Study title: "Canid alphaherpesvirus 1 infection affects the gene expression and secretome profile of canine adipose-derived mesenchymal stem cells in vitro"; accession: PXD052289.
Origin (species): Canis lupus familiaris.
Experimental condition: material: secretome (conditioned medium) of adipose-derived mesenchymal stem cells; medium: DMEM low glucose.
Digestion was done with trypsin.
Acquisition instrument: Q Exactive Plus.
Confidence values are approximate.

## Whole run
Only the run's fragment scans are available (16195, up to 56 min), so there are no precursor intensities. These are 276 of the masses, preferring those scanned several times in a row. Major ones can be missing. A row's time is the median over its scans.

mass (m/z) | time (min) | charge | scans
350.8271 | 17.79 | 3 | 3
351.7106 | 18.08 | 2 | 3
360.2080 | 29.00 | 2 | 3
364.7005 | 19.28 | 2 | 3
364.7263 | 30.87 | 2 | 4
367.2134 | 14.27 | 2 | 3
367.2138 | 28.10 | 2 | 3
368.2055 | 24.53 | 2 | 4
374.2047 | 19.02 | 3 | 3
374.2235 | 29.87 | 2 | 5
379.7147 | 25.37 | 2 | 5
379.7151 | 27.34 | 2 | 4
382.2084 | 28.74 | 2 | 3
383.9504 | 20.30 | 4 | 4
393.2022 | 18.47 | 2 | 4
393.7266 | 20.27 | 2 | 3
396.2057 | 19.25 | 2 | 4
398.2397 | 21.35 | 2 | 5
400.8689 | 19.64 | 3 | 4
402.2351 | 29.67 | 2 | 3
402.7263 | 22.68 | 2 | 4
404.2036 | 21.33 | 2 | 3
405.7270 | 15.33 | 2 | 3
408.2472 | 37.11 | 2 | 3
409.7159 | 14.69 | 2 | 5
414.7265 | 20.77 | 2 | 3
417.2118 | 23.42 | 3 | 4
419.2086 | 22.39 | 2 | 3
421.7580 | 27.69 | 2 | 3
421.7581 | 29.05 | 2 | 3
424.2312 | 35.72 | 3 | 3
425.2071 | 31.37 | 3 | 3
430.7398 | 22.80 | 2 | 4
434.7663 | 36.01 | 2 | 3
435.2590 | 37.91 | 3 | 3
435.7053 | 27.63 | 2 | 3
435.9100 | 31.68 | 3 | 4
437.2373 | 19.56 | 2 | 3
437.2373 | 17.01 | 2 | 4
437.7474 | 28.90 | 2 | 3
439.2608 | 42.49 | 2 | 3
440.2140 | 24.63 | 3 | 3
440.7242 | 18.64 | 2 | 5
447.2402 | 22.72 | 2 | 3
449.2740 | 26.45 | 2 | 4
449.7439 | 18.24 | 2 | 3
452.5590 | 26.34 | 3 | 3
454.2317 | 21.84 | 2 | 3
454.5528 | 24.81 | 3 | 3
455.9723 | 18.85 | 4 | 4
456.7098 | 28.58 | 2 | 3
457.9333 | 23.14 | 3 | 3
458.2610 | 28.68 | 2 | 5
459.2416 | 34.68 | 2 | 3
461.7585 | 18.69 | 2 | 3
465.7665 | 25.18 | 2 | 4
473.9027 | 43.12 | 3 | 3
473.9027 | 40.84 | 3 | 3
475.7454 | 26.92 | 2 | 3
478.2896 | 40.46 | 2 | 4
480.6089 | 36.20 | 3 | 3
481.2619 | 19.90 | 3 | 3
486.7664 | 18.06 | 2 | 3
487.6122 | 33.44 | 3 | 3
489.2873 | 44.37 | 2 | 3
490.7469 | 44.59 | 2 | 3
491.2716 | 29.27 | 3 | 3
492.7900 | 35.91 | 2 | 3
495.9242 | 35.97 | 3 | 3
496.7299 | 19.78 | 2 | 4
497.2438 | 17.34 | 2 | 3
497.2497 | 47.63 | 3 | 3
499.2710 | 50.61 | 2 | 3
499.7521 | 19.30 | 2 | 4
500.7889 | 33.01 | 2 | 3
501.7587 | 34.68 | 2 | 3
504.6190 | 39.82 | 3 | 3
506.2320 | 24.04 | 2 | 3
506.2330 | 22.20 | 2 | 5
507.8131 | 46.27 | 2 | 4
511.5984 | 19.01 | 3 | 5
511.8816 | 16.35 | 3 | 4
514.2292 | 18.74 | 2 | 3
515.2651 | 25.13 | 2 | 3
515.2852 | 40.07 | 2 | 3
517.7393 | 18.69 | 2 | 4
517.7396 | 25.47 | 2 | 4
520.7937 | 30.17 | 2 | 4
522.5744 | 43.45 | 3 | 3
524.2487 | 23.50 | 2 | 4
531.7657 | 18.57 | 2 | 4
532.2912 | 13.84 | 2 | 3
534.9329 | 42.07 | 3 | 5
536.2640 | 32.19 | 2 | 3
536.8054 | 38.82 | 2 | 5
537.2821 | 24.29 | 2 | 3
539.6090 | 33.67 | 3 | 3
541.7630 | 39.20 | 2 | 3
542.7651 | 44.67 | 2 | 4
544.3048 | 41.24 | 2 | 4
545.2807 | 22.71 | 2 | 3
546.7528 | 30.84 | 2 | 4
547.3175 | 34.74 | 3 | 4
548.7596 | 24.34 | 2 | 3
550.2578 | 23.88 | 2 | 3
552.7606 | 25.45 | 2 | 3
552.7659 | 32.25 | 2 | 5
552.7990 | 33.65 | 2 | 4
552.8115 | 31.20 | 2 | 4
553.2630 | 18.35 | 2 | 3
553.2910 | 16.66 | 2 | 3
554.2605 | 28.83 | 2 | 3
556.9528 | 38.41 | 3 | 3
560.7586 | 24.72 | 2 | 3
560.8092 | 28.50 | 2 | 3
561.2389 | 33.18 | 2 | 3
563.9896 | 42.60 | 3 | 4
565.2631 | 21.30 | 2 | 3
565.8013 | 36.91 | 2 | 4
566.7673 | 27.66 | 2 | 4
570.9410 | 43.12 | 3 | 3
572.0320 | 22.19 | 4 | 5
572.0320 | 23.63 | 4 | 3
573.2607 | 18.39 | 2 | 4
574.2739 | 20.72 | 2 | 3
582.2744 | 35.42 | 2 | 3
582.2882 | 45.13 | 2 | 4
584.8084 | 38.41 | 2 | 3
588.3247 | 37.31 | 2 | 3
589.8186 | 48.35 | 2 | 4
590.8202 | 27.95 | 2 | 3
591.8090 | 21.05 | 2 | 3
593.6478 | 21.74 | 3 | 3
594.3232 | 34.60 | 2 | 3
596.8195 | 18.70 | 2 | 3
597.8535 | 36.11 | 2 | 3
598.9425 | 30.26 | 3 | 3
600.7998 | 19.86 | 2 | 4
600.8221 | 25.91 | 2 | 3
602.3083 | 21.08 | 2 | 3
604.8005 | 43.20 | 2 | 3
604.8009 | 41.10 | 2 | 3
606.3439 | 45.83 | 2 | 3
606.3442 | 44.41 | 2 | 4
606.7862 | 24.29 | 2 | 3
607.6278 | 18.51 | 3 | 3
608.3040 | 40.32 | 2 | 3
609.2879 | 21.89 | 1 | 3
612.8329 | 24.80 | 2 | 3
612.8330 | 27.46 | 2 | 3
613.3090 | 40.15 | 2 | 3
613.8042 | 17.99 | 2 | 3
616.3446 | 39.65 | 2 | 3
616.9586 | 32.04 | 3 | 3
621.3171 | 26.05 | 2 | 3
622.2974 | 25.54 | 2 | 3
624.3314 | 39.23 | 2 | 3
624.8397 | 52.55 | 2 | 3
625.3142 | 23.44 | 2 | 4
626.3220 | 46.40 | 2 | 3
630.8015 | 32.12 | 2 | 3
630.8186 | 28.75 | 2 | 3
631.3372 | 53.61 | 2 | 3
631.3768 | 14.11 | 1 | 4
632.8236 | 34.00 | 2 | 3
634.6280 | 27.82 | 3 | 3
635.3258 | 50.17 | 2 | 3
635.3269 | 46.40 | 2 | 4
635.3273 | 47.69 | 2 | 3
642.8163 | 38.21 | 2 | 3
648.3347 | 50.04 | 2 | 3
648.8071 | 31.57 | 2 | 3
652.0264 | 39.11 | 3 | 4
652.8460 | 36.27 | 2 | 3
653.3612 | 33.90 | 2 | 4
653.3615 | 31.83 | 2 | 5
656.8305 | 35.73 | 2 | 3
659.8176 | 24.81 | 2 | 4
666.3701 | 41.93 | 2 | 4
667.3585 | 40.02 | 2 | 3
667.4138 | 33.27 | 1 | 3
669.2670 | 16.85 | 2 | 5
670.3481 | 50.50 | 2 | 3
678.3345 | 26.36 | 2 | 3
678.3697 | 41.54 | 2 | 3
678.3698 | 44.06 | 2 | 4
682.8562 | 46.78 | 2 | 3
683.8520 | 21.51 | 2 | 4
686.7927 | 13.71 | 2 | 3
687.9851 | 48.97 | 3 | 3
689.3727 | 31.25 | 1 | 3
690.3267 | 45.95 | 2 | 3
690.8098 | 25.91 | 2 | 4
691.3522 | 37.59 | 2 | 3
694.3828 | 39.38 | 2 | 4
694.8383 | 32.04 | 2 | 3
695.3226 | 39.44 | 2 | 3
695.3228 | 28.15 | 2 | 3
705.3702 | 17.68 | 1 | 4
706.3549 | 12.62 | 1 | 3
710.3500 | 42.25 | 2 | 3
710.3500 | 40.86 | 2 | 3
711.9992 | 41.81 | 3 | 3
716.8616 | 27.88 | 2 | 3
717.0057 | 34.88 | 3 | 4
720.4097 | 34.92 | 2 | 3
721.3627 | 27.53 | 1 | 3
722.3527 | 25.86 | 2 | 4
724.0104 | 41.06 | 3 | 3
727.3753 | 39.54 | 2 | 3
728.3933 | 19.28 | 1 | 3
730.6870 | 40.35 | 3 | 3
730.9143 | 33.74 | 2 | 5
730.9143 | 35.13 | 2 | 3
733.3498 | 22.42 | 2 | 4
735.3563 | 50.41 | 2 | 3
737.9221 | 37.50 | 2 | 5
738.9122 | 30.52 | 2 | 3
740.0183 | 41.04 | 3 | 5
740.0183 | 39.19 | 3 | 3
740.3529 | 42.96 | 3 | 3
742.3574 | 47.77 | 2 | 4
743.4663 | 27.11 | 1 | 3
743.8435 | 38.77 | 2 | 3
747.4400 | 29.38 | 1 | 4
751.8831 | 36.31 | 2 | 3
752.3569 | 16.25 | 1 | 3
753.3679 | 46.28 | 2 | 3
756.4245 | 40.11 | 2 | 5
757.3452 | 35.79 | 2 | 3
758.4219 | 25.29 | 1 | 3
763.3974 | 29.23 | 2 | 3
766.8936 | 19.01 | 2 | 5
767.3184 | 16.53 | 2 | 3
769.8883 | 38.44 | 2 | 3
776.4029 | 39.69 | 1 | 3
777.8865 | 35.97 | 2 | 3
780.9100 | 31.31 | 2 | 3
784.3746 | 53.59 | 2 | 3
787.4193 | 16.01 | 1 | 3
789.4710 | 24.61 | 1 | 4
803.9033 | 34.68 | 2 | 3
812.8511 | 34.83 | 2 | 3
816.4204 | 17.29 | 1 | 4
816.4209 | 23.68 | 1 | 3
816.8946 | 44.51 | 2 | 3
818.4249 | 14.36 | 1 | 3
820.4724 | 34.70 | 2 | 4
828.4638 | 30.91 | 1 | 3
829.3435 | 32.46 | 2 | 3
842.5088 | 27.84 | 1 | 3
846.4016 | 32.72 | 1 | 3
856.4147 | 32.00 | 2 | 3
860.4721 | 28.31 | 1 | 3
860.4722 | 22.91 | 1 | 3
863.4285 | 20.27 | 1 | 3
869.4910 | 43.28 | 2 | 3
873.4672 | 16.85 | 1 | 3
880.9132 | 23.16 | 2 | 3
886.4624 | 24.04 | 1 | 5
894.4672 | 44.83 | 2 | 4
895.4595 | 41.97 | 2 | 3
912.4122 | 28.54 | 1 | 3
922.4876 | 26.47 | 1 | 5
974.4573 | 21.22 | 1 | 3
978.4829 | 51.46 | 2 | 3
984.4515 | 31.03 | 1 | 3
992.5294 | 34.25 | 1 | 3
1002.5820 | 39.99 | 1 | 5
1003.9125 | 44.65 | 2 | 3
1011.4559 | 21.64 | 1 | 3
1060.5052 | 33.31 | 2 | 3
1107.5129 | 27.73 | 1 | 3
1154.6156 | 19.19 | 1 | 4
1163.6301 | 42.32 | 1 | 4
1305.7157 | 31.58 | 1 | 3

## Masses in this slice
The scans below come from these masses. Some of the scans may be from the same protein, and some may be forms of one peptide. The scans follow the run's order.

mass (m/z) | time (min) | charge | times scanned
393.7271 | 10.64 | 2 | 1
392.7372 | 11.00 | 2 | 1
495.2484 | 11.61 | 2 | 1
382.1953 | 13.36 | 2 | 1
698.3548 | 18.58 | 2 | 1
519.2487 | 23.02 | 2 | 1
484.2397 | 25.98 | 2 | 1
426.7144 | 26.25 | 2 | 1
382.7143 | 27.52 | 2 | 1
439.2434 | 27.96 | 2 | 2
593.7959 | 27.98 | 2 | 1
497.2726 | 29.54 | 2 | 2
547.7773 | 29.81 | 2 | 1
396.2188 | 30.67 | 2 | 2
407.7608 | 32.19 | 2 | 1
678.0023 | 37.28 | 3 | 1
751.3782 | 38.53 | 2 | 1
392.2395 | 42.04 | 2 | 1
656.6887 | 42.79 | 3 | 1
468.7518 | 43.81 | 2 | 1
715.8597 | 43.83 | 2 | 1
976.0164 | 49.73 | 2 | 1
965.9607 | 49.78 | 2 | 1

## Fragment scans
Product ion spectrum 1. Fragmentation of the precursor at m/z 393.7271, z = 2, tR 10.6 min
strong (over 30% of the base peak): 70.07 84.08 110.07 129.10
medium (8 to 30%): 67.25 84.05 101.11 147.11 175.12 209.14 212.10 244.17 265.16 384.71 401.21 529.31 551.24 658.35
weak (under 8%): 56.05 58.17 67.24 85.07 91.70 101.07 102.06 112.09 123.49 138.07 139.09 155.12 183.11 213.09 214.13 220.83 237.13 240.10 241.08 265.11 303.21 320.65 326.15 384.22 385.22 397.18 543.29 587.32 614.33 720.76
Likeliest peptide: KAGGAGTPK
Reliability: 0.98
Identified fragments: y1 +K = 147.11 | y2 +P = 244.17 | y7 = 587.32 | y8 +A = 658.35 | b5 = 385.22 | b7 +GT = 543.29 | y1-H2O = 129.10 | y4-H2O = 384.22 | b2-NH3 = 183.11 | a1 = 101.11 | P immonium = 70.07 | K-NH3 immonium = 84.08

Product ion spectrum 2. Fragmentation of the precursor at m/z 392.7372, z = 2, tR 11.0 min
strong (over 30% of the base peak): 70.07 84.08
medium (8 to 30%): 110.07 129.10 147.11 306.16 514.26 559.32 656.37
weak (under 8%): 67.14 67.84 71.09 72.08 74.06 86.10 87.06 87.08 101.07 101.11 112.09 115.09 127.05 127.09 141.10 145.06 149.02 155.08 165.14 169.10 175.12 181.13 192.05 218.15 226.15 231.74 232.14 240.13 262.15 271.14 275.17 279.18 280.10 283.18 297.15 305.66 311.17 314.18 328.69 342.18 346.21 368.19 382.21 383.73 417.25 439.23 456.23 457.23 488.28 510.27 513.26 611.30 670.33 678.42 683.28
Likeliest peptide: KPAAAAGAK
Reliability: 0.99
Identified fragments: y1 +K = 147.11 | y2 +A = 218.15 | y3 +G = 275.17 | y4 +A = 346.21 | y5 +A = 417.25 | y6 +A = 488.28 | y7 +A = 559.32 | y8 +P = 656.37 | y8^2 = 328.69 | b2 +KP = 226.15 | y1-H2O = 129.10 | b3-H2O = 279.18 | b8-NH3^2 = 311.17 | a1 = 101.11 | precursor-H2O^2 = 383.73 | int(PAA) = 240.13 | int(AAAG) = 271.14 | int(PAAAA) = 382.21 | int(PAAAAG) = 439.23 | P immonium = 70.07 | K-NH3 immonium = 84.08

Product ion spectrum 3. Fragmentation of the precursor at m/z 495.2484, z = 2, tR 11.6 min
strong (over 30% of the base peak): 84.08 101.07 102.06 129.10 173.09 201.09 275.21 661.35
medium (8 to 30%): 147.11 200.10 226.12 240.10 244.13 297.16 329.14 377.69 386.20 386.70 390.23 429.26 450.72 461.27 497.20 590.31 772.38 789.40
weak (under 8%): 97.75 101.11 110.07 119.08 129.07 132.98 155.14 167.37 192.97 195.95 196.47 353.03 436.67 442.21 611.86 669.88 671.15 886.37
Likeliest peptide: AEQAEADKK
Reliability: 0.99
Identified fragments: y1 +K = 147.11 | y2 +K = 275.21 | y3 +D = 390.23 | y4 +A = 461.27 | y5 +E = 590.31 | y6 +A = 661.35 | b2 +AE = 201.09 | b3 +Q = 329.14 | y1-H2O = 129.10 | y7-NH3 = 772.38 | y7-H2O^2 = 386.20 | y7-NH3^2 = 386.70 | y8-H2O^2 = 450.72 | a2 = 173.09 | int(QA) = 200.10 | int(DK) = 244.13 | K-NH3 immonium = 84.08 | Q immonium = 101.07 | K immonium = 101.11 | E immonium = 102.06

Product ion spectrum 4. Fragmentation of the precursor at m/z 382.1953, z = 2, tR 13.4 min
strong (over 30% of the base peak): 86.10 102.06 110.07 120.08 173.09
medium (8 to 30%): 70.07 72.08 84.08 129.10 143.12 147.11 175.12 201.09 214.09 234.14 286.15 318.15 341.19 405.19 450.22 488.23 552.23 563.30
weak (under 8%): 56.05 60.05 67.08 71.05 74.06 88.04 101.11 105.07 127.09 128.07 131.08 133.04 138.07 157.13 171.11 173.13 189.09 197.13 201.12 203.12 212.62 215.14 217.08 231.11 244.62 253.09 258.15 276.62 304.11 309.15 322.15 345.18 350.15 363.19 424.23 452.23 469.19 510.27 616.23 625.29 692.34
Likeliest peptide: AELSESK
Reliability: 0.99
Identified fragments: y1 +K = 147.11 | y2 +S = 234.14 | y3 +E = 363.19 | y4 +S = 450.22 | y5 +L = 563.30 | y6 +E = 692.34 | b2 +AE = 201.09 | y1-H2O = 129.10 | y3-H2O = 345.18 | a2 = 173.09 | int(SES) = 304.11 | S immonium = 60.05 | K-NH3 immonium = 84.08 | L/I immonium = 86.10 | K immonium = 101.11 | E immonium = 102.06

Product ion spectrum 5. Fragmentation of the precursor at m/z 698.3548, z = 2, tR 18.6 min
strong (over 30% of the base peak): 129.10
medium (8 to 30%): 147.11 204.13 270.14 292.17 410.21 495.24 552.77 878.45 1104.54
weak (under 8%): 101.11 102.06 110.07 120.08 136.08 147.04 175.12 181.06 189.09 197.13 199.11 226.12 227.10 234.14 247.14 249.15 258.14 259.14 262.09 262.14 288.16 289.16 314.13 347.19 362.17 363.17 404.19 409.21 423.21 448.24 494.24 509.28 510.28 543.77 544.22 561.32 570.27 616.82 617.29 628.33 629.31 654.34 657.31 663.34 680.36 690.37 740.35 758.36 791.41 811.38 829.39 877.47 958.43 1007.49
Likeliest peptide: YKPESTELTAEK
Reliability: 0.99
Identified fragments: y1 +K = 147.11 | y3 +AE = 347.19 | y4 +T = 448.24 | y5 +L = 561.32 | y6 +E = 690.37 | y7 +T = 791.41 | y8 +S = 878.45 | y9 +E = 1007.49 | y10 +P = 1104.54 | y10^2 = 552.77 | y11^2 +K = 616.82 | b2 +YK = 292.17 | y1-H2O = 129.10 | y2-H2O = 258.14 | y9-H2O^2 = 495.24 | y10-H2O^2 = 543.77 | int(PES) = 314.13 | int(PESTE) = 544.22 | int(PESTEL) = 657.31 | K immonium = 101.11 | E immonium = 102.06 | Y immonium = 136.08

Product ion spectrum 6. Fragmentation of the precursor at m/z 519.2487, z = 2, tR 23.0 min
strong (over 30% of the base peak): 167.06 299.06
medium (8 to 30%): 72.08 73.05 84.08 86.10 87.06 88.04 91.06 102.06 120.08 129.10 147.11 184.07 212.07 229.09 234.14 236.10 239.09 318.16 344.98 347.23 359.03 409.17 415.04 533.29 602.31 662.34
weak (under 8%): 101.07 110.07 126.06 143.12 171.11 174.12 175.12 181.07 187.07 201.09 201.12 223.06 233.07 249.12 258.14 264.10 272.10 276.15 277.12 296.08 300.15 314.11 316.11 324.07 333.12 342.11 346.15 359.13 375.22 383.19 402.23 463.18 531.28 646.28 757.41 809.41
Likeliest peptide: NNFEGEISK
Reliability: 0.99
Identified fragments: y1 +K = 147.11 | y2 +S = 234.14 | y3 +I = 347.23 | y5 +GE = 533.29 | y6 +E = 662.34 | y7 +F = 809.41 | b2 +NN = 229.09 | y1-H2O = 129.10 | y5-H2O^2 = 258.14 | b2-NH3 = 212.07 | b3-NH3 = 359.13 | a1 = 87.06 | int(GEI) = 300.15 | int(EGE) = 316.11 | int(FEGE) = 463.18 | K-NH3 immonium = 84.08 | L/I immonium = 86.10 | E immonium = 102.06 | F immonium = 120.08

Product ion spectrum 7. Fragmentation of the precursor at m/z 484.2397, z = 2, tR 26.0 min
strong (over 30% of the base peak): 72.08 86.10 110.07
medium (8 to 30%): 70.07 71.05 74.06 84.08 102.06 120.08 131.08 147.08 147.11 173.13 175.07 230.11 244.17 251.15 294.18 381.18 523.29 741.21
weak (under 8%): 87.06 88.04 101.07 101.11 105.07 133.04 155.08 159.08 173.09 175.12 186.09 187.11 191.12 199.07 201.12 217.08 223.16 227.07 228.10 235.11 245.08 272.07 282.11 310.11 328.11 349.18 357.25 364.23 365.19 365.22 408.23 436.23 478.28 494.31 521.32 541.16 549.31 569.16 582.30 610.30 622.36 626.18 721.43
Likeliest peptide: EDTVSAAFK
Reliability: 0.99
Identified fragments: y1 +K = 147.11 | y2 +F = 294.18 | y3 +A = 365.22 | y5 +SA = 523.29 | y6 +V = 622.36 | b2 +ED = 245.08 | b2-H2O = 227.07 | b3-H2O = 328.11 | a1 = 102.06 | a2 = 217.08 | int(SAA) = 230.11 | V immonium = 72.08 | T immonium = 74.06 | K-NH3 immonium = 84.08 | D immonium = 88.04 | K immonium = 101.11 | F immonium = 120.08

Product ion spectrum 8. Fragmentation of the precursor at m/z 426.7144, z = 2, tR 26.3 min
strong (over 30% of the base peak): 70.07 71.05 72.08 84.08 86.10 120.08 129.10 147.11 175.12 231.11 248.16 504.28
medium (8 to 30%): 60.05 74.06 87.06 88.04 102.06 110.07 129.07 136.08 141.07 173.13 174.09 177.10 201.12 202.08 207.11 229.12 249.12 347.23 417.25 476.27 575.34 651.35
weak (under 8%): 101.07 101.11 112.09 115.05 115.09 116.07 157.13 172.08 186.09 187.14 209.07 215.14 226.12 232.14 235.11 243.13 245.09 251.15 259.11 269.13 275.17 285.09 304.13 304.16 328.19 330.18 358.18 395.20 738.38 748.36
Likeliest peptide: NSFSEIR
Reliability: 0.98
Identified fragments: y1 +R = 175.12 | y3 +EI = 417.25 | y4 +S = 504.28 | y5 +F = 651.35 | y6 +S = 738.38 | b2 +NS = 202.08 | a1 = 87.06 | a2 = 174.09 | S immonium = 60.05 | L/I immonium = 86.10 | E immonium = 102.06 | R-NH3 immonium = 112.09 | F immonium = 120.08

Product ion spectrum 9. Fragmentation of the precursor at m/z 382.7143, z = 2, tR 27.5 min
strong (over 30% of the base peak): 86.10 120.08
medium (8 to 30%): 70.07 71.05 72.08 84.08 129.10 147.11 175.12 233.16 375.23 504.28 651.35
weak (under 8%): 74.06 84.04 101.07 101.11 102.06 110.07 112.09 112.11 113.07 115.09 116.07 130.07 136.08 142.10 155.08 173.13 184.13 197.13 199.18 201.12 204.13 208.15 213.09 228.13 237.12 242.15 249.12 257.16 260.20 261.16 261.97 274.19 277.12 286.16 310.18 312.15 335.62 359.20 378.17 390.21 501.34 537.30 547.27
Likeliest peptide: IFDKGGK
Reliability: 0.90
Identified fragments: y1 +K = 147.11 | y2 +G = 204.13 | y6 = 651.35 | b2 +IF = 261.16 | b4 +DK = 504.28 | y1-H2O = 129.10 | a2 = 233.16 | K-NH3 immonium = 84.08 | L/I immonium = 86.10 | K immonium = 101.11 | F immonium = 120.08

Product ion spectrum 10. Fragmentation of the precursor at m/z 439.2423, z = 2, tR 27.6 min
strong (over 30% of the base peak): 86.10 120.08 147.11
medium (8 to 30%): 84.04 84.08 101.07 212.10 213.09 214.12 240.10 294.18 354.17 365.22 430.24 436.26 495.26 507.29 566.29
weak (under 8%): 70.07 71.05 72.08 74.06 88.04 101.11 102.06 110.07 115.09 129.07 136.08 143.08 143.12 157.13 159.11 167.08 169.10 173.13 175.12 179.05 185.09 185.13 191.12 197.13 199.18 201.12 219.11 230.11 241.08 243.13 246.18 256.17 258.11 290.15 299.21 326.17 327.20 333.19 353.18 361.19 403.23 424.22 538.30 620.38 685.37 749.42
Likeliest peptide: QEIAAAFK
Reliability: 0.99
Identified fragments: y1 +K = 147.11 | y2 +F = 294.18 | y3 +A = 365.22 | y4 +A = 436.26 | y5 +A = 507.29 | y6 +I = 620.38 | y7 +E = 749.42 | b2 +QE = 258.11 | b2-H2O = 240.10 | b2-NH3 = 241.08 | b3-H2O = 353.18 | b3-NH3 = 354.17 | b4-H2O = 424.22 | b5-H2O = 495.26 | b6-H2O = 566.29 | a1 = 101.07 | a2 = 230.11 | precursor-H2O^2 = 430.24 | int(AA-CO) = 115.09 | int(AA) = 143.08 | int(IA-CO) = 157.13 | int(IA) = 185.13 | int(AF-CO) = 191.12 | int(AAA) = 214.12 | int(AF) = 219.11 | int(EI) = 243.13 | int(IAA) = 256.17 | int(AAF) = 290.15 | int(IAAA) = 327.20 | int(AAAF) = 361.19 | E-H2O immonium = 84.04 | K-NH3 immonium = 84.08 | L/I immonium = 86.10 | K immonium = 101.11 | E immonium = 102.06 | F immonium = 120.08

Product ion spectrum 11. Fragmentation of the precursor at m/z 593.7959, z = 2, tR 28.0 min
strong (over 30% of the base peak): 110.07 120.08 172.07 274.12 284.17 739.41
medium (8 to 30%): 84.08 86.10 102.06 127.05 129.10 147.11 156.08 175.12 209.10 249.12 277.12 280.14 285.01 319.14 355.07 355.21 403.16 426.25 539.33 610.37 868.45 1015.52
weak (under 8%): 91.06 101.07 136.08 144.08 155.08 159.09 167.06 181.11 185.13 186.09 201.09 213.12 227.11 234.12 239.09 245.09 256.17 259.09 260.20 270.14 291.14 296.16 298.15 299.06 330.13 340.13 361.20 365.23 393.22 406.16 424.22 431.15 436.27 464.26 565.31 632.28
Likeliest peptide: GNFEEALAAHK
Reliability: 0.99
Identified fragments: y1 +K = 147.11 | y2 +H = 284.17 | y3 +A = 355.21 | y4 +A = 426.25 | y5 +L = 539.33 | y6 +A = 610.37 | y7 +E = 739.41 | y8 +E = 868.45 | y9 +F = 1015.52 | b2 +GN = 172.07 | b3 +F = 319.14 | y1-H2O = 129.10 | y7-H2O^2 = 361.20 | b4-NH3 = 431.15 | a2 = 144.08 | a3 = 291.14 | int(AH-CO) = 181.11 | int(AL) = 185.13 | int(EA) = 201.09 | int(AH) = 209.10 | int(FE-CO) = 249.12 | int(ALA) = 256.17 | int(EE) = 259.09 | int(FE) = 277.12 | int(AAH) = 280.14 | int(EEA) = 330.13 | int(LAAH) = 393.22 | int(FEE) = 406.16 | K-NH3 immonium = 84.08 | L/I immonium = 86.10 | E immonium = 102.06 | H immonium = 110.07 | F immonium = 120.08

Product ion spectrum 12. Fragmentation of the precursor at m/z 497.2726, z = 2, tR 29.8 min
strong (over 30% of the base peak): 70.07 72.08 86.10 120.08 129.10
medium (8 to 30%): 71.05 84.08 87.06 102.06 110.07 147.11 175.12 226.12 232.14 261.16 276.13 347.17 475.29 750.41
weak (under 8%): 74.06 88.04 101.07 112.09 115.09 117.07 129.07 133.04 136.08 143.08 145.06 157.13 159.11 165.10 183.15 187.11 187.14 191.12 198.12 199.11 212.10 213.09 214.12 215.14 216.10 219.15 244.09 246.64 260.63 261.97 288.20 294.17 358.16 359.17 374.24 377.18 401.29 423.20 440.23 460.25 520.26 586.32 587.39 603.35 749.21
Likeliest peptide: GSVFQTINK
Reliability: 0.99
Identified fragments: y1 +K = 147.11 | y2 +N = 261.16 | y3 +I = 374.24 | y4 +T = 475.29 | y5 +Q = 603.35 | y6 +F = 750.41 | b2 +GS = 145.06 | y1-H2O = 129.10 | y5-NH3 = 586.32 | y8-NH3^2 = 460.25 | b3-H2O = 226.12 | a2 = 117.07 | int(SV-CO) = 159.11 | int(SV) = 187.11 | int(TI-CO) = 187.14 | int(TI) = 215.14 | int(FQ) = 276.13 | int(FQT-H2O) = 359.17 | int(FQT) = 377.18 | V immonium = 72.08 | T immonium = 74.06 | K-NH3 immonium = 84.08 | L/I immonium = 86.10 | N immonium = 87.06 | Q immonium = 101.07 | F immonium = 120.08

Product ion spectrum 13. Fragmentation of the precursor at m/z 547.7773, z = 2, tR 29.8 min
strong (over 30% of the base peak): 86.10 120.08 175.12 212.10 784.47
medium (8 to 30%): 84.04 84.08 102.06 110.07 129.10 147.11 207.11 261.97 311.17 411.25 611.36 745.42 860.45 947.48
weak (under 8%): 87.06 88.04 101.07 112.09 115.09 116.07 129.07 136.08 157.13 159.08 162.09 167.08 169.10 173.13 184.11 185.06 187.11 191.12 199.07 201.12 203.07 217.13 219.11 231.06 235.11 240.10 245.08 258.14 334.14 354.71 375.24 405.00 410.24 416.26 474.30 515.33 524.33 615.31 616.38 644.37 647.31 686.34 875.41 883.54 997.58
Likeliest peptide: FSDTEVLQR
Reliability: 0.99
Identified fragments: y1 +R = 175.12 | y3 +LQ = 416.26 | y4 +V = 515.33 | y5 +E = 644.37 | y6 +T = 745.42 | y7 +D = 860.45 | y8 +S = 947.48 | b2 +FS = 235.11 | a2 = 207.11 | E-H2O immonium = 84.04 | L/I immonium = 86.10 | D immonium = 88.04 | Q immonium = 101.07 | E immonium = 102.06 | R-NH3 immonium = 112.09 | F immonium = 120.08

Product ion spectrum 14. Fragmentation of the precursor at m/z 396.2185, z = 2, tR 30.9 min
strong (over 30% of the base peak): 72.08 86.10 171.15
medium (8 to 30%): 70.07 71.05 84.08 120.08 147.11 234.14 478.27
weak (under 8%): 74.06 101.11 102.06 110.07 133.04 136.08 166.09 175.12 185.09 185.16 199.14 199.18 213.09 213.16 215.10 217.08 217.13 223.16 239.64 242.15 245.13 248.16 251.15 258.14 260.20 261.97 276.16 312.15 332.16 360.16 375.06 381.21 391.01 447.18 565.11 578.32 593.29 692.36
Likeliest peptide: VVDPFSK
Reliability: 0.99
Identified fragments: y1 +K = 147.11 | y2 +S = 234.14 | y3 +F = 381.21 | y4 +P = 478.27 | y4^2 = 239.64 | y5 +D = 593.29 | y6 +V = 692.36 | b2 +VV = 199.14 | a2 = 171.15 | int(DP-CO) = 185.09 | int(DP) = 213.09 | int(VD) = 215.10 | int(PF-CO) = 217.13 | int(PF) = 245.13 | int(VDP) = 312.15 | int(PFS) = 332.16 | int(DPF) = 360.16 | int(DPFS) = 447.18 | P immonium = 70.07 | V immonium = 72.08 | K-NH3 immonium = 84.08 | K immonium = 101.11 | F immonium = 120.08

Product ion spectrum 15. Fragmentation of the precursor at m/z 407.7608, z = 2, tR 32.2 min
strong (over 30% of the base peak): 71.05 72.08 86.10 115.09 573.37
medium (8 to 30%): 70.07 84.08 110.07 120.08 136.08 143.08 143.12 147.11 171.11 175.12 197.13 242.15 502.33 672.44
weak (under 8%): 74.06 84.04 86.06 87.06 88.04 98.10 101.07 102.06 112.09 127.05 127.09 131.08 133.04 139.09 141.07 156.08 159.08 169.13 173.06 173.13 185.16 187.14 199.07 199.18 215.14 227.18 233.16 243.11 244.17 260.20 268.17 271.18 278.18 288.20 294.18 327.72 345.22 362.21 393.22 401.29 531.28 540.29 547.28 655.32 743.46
Likeliest peptide: AAVATLLR
Reliability: 0.99
Identified fragments: y1 +R = 175.12 | y2 +L = 288.20 | y3 +L = 401.29 | y4 +T = 502.33 | y5 +A = 573.37 | y6 +V = 672.44 | b2 +AA = 143.08 | b3 +V = 242.15 | y2-NH3 = 271.18 | y5-H2O^2 = 278.18 | y6-H2O^2 = 327.72 | a2 = 115.09 | int(AV-CO) = 143.12 | int(AV) = 171.11 | int(TL-CO) = 187.14 | int(TL-H2O) = 197.13 | int(LL-CO) = 199.18 | int(TL) = 215.14 | int(LL) = 227.18 | V immonium = 72.08 | T immonium = 74.06 | L/I immonium = 86.10 | R-NH3 immonium = 112.09

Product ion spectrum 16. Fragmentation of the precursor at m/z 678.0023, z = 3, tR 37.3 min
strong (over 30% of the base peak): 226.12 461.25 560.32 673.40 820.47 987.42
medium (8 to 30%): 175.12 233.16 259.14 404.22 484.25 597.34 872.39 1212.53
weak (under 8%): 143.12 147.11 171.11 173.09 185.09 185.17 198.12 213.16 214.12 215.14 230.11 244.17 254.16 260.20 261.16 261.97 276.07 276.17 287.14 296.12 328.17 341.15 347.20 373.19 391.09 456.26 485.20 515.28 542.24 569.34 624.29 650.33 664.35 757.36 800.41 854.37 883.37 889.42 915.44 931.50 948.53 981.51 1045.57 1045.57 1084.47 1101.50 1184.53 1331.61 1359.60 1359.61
Likeliest peptide: RPTEIC[Carbamidomethyl]DDPQFIVGGATR
Reliability: 0.99
Identified fragments: y1 +R = 175.12 | y2 +T = 276.17 | y3 +A = 347.20 | y4 +G = 404.22 | y5 +G = 461.25 | y6 +V = 560.32 | y7 +I = 673.40 | y8 +F = 820.47 | y9 +Q = 948.53 | y10 +P = 1045.57 | b2 +RP = 254.16 | b4 +TE = 484.25 | b5 +I = 597.34 | b6 +C[Carbamidomethyl] = 757.36 | b7 +D = 872.39 | b8 +D = 987.42 | b9 +P = 1084.47 | b10 +Q = 1212.53 | b11 +F = 1359.60 | y2-NH3 = 259.14 | y9-NH3 = 931.50 | a4 = 456.26 | a5 = 569.34 | a10 = 1184.53 | a11 = 1331.61 | int(AT) = 173.09 | int(IV-CO) = 185.17 | int(PQ-CO) = 198.12 | int(IV) = 213.16 | int(VGG) = 214.12 | int(PQ) = 226.12 | int(GAT) = 230.11 | int(FI-CO) = 233.16 | int(FI) = 261.16 | int(C[Carbamidomethyl]D) = 276.07 | int(GGAT) = 287.14 | int(DPQ) = 341.15 | int(PQF) = 373.19 | int(C[Carbamidomethyl]DD) = 391.09

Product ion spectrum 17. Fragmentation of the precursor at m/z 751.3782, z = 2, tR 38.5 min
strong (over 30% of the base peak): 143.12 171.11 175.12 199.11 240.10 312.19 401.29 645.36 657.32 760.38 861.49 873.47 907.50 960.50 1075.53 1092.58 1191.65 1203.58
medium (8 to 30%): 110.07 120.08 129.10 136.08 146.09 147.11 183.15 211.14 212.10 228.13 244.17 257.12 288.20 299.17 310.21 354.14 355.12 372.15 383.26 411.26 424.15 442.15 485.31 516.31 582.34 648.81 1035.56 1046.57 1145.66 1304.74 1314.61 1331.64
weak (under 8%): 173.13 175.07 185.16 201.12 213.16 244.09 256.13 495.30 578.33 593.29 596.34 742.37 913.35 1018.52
Likeliest peptide: AVQQDSLDEDLIR
Reliability: 0.99
Identified fragments: y1 +R = 175.12 | y2 +I = 288.20 | y3 +L = 401.29 | y4 +D = 516.31 | y5 +E = 645.36 | y6 +D = 760.38 | y7 +L = 873.47 | y8 +S = 960.50 | y9 +D = 1075.53 | y10 +Q = 1203.58 | y11 +Q = 1331.64 | b2 +AV = 171.11 | b3 +Q = 299.17 | b7 = 742.37 | y10-H2O^2 = 593.29 | y11-NH3 = 1314.61 | y11-H2O^2 = 657.32 | a2 = 143.12 | int(SL-CO) = 173.13 | int(SL) = 201.12 | int(VQ) = 228.13 | int(QD) = 244.09 | int(QQ) = 257.12 | int(QQD) = 372.15

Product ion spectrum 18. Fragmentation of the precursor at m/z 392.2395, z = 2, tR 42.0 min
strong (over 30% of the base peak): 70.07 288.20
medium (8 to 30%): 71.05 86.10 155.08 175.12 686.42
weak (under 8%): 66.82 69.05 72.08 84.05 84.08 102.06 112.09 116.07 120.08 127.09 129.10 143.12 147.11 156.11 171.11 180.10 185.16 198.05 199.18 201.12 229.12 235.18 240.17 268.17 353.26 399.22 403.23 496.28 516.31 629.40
Likeliest peptide: PGLLDLR
Reliability: 0.99
Identified fragments: y1 +R = 175.12 | y2 +L = 288.20 | y3 +D = 403.23 | y4 +L = 516.31 | y5 +L = 629.40 | y6 +G = 686.42 | b2 +PG = 155.08 | b3 +L = 268.17 | b5 +LD = 496.28 | a2 = 127.09 | a3 = 240.17 | int(GL-CO) = 143.12 | int(GL) = 171.11 | int(LD-CO) = 201.12 | int(LD) = 229.12 | int(GLLD) = 399.22 | P immonium = 70.07 | L/I immonium = 86.10 | R-NH3 immonium = 112.09

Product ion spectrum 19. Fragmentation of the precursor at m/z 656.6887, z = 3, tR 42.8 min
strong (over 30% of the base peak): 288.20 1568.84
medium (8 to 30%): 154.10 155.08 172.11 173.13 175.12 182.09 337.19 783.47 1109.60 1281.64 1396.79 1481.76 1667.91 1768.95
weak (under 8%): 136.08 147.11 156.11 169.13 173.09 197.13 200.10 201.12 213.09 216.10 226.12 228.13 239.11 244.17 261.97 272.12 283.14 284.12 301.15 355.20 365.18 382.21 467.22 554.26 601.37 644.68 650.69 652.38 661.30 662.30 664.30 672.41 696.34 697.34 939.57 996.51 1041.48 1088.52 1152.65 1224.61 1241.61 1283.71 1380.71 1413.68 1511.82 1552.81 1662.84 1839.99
Likeliest peptide: QATVGDINTERPGLLDLR
Reliability: 0.99
Identified fragments: y1 +R = 175.12 | y2 +L = 288.20 | y7 = 783.47 | y8 +R = 939.57 | y11 +NTE = 1283.71 | y12 +I = 1396.79 | y13 +D = 1511.82 | y14 +G = 1568.84 | y15 +V = 1667.91 | y16 +T = 1768.95 | y17 +A = 1839.99 | b2 +QA = 200.10 | b3 +T = 301.15 | y10-NH3 = 1152.65 | b2-H2O = 182.09 | b3-H2O = 283.14 | b3-NH3 = 284.12 | b4-H2O = 382.21 | b6-H2O = 554.26 | b16-H2O = 1662.84 | a2 = 172.11 | precursor-H2O^3 = 650.69 | int(PG) = 155.08 | int(AT) = 173.09 | int(TV-CO) = 173.13 | int(TV) = 201.12 | int(NT) = 216.10 | int(IN) = 228.13 | int(VGD) = 272.12

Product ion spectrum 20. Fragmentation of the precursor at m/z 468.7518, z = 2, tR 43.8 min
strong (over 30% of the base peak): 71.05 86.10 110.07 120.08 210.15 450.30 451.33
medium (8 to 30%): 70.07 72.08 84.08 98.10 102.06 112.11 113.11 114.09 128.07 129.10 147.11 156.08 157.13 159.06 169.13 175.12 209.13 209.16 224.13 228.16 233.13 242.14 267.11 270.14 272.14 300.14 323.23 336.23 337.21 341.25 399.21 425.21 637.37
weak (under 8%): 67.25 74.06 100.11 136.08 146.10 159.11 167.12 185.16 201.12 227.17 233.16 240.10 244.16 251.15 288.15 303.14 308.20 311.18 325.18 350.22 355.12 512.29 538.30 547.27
Likeliest peptide: no peptide assigned

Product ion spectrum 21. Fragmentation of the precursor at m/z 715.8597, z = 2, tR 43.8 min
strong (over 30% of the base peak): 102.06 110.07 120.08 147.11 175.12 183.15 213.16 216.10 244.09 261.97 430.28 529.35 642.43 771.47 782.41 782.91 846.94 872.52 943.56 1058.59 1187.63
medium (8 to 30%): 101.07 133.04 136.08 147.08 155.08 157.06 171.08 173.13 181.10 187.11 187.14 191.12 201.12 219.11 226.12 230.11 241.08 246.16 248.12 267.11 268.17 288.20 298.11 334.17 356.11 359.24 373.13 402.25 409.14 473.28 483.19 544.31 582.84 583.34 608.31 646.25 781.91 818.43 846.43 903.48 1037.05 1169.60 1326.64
Likeliest peptide: NEEDATELVALAR
Reliability: 0.99
Identified fragments: y1 +R = 175.12 | y2 +A = 246.16 | y3 +L = 359.24 | y4 +A = 430.28 | y5 +V = 529.35 | y6 +L = 642.43 | y7 +E = 771.47 | y8 +T = 872.52 | y9 +A = 943.56 | y10 +D = 1058.59 | y11 +E = 1187.63 | b2 +NE = 244.09 | b3 +E = 373.13 | b3-NH3 = 356.11 | a2 = 216.10 | int(LV) = 213.16 | E immonium = 102.06

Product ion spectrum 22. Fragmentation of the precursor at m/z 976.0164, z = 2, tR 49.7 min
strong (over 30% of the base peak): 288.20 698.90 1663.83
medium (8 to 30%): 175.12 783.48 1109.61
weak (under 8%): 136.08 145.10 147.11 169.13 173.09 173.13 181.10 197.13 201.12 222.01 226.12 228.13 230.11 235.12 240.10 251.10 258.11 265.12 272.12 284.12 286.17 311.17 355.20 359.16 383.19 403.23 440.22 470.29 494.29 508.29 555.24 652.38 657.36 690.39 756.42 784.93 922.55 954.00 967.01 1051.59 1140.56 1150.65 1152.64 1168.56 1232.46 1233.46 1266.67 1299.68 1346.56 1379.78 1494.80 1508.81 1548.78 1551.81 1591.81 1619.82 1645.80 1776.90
Compared with scan 19, this peptide measures about 17.03 Da lighter. The peaks in common include that scan's y1, y2 and y7. Shifted by that mass: scan 19's b3 to 284.12.
Likeliest peptide: [Gln->pyro-Glu]-QATVGDINTERPGLLDLR
Reliability: 0.90
Identified fragments: y1 +R = 175.12 | y2 +L = 288.20 | y3 +D = 403.23 | y7 = 783.48 | y12^2 = 698.90 | y13^2 +D = 756.42 | y14^2 +G = 784.93 | b3 +[Gln->pyro-Glu]-QAT = 284.12 | b4 +V = 383.19 | b5 +G = 440.22 | b6 +D = 555.24 | b11 = 1168.56 | b15 = 1548.78 | b16 +D = 1663.83 | b17 +L = 1776.90 | y8-NH3 = 922.55 | y9-NH3 = 1051.59 | y10-NH3 = 1152.64 | y11-NH3 = 1266.67 | y12-NH3 = 1379.78 | y12-NH3^2 = 690.39 | y13-NH3 = 1494.80 | y14-NH3 = 1551.81 | b16-H2O = 1645.80 | a4 = 355.20 | a11 = 1140.56 | precursor-H2O^2 = 967.01 | int(AT-CO) = 145.10 | int(AT) = 173.09 | int(TV-CO) = 173.13 | int(TV) = 201.12 | int(IN) = 228.13 | int(VGD) = 272.12

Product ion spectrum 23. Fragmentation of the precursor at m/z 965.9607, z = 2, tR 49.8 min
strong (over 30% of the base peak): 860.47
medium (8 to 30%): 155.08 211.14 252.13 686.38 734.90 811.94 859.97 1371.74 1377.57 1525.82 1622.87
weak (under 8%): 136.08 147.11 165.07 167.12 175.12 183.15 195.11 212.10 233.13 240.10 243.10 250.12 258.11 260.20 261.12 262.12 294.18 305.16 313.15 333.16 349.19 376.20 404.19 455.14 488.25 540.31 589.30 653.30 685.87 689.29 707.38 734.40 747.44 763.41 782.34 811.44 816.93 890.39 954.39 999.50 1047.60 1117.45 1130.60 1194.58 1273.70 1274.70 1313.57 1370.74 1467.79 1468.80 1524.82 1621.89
Likeliest peptide: NYPNTFWM[Oxidation]NPQYVIK
Reliability: 0.90
Identified fragments: y1 +K = 147.11 | y2 +I = 260.20 | y6 = 747.44 | y9 +WM[Oxidation]N = 1194.58 | y9-CH4SO = 1130.60 | a2 = 250.12 | Y immonium = 136.08

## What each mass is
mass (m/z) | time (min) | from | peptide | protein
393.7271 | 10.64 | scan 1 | KAGGAGTPK | H1-4
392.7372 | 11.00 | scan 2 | KPAAAAGAK | H1-4
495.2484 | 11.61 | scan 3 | AEQAEADKK | TPM1
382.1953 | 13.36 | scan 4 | AELSESK | TPM1
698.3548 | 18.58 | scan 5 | YKPESTELTAEK | P4HB
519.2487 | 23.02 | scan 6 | NNFEGEISK | P4HB
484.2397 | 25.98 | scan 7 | EDTVSAAFK | LUM
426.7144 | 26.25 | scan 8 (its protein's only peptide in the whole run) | NSFSEIR | CDKL5 (rests on one peptide)
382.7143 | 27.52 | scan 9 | IFDKGGK | RNA-directed DNA polymerase (A0A8C0MU99)
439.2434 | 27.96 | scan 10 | QEIAAAFK | Annexin (A0A8C0SRS2)
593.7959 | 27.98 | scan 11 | GNFEEALAAHK | P4HB
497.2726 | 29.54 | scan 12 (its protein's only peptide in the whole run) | GSVFQTINK | Monocarboxylate transporter 1 (A0A8C0NWZ3) (rests on one peptide)
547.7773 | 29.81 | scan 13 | FSDTEVLQR | BTD
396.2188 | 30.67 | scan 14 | VVDPFSK | RPS3A
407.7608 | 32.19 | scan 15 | AAVATLLR | UBA1
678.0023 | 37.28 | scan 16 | RPTEIC[Carbamidomethyl]DDPQFIVGGATR | CAPN2
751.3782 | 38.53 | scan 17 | AVQQDSLDEDLIR | UBA1
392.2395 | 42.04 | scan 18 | PGLLDLR | DBI
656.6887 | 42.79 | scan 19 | QATVGDINTERPGLLDLR | DBI
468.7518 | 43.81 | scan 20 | not assigned | -
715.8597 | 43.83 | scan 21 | NEEDATELVALAR | UBA1
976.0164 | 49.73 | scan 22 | [Gln->pyro-Glu]-QATVGDINTERPGLLDLR | DBI
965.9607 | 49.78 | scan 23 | NYPNTFWM[Oxidation]NPQYVIK | CAPN2

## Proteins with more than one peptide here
- Scans 1 and 2: 2 peptides of H1.4 linker histone, cluster member (H1-4, A0A8C0TUV9). These scans cover residues 140-148 and 160-168 of its 219 residues.
- Scans 3 and 4: 2 peptides of Tropomyosin 1 (TPM1, A0A8P0NZG0). These scans cover residues 106-114 and 267-273 of its 401 residues.
- Scans 5, 6 and 11: 3 peptides of Protein disulfide-isomerase (P4HB, A0A8C0RUF5). These scans cover residues 34-44, 216-224 and 329-340 of its 533 residues.
- Scans 15, 17 and 21: 3 peptides of Ubiquitin-like modifier-activating enzyme 1 (UBA1, A0A8I3Q2T9). These scans cover residues 311-323, 332-344 and 793-800 of its 1066 residues.
- Scans 16 and 23: 2 peptides of Calpain-2 catalytic subunit (CAPN2, A0A8C0SUD0). These scans cover residues 77-94 and 376-390 of its 700 residues.
- Scans 18, 19 and 22: 2 peptides of Acyl-CoA-binding protein (DBI, Q9TQX6). These scans cover residues 34-51 of its 87 residues.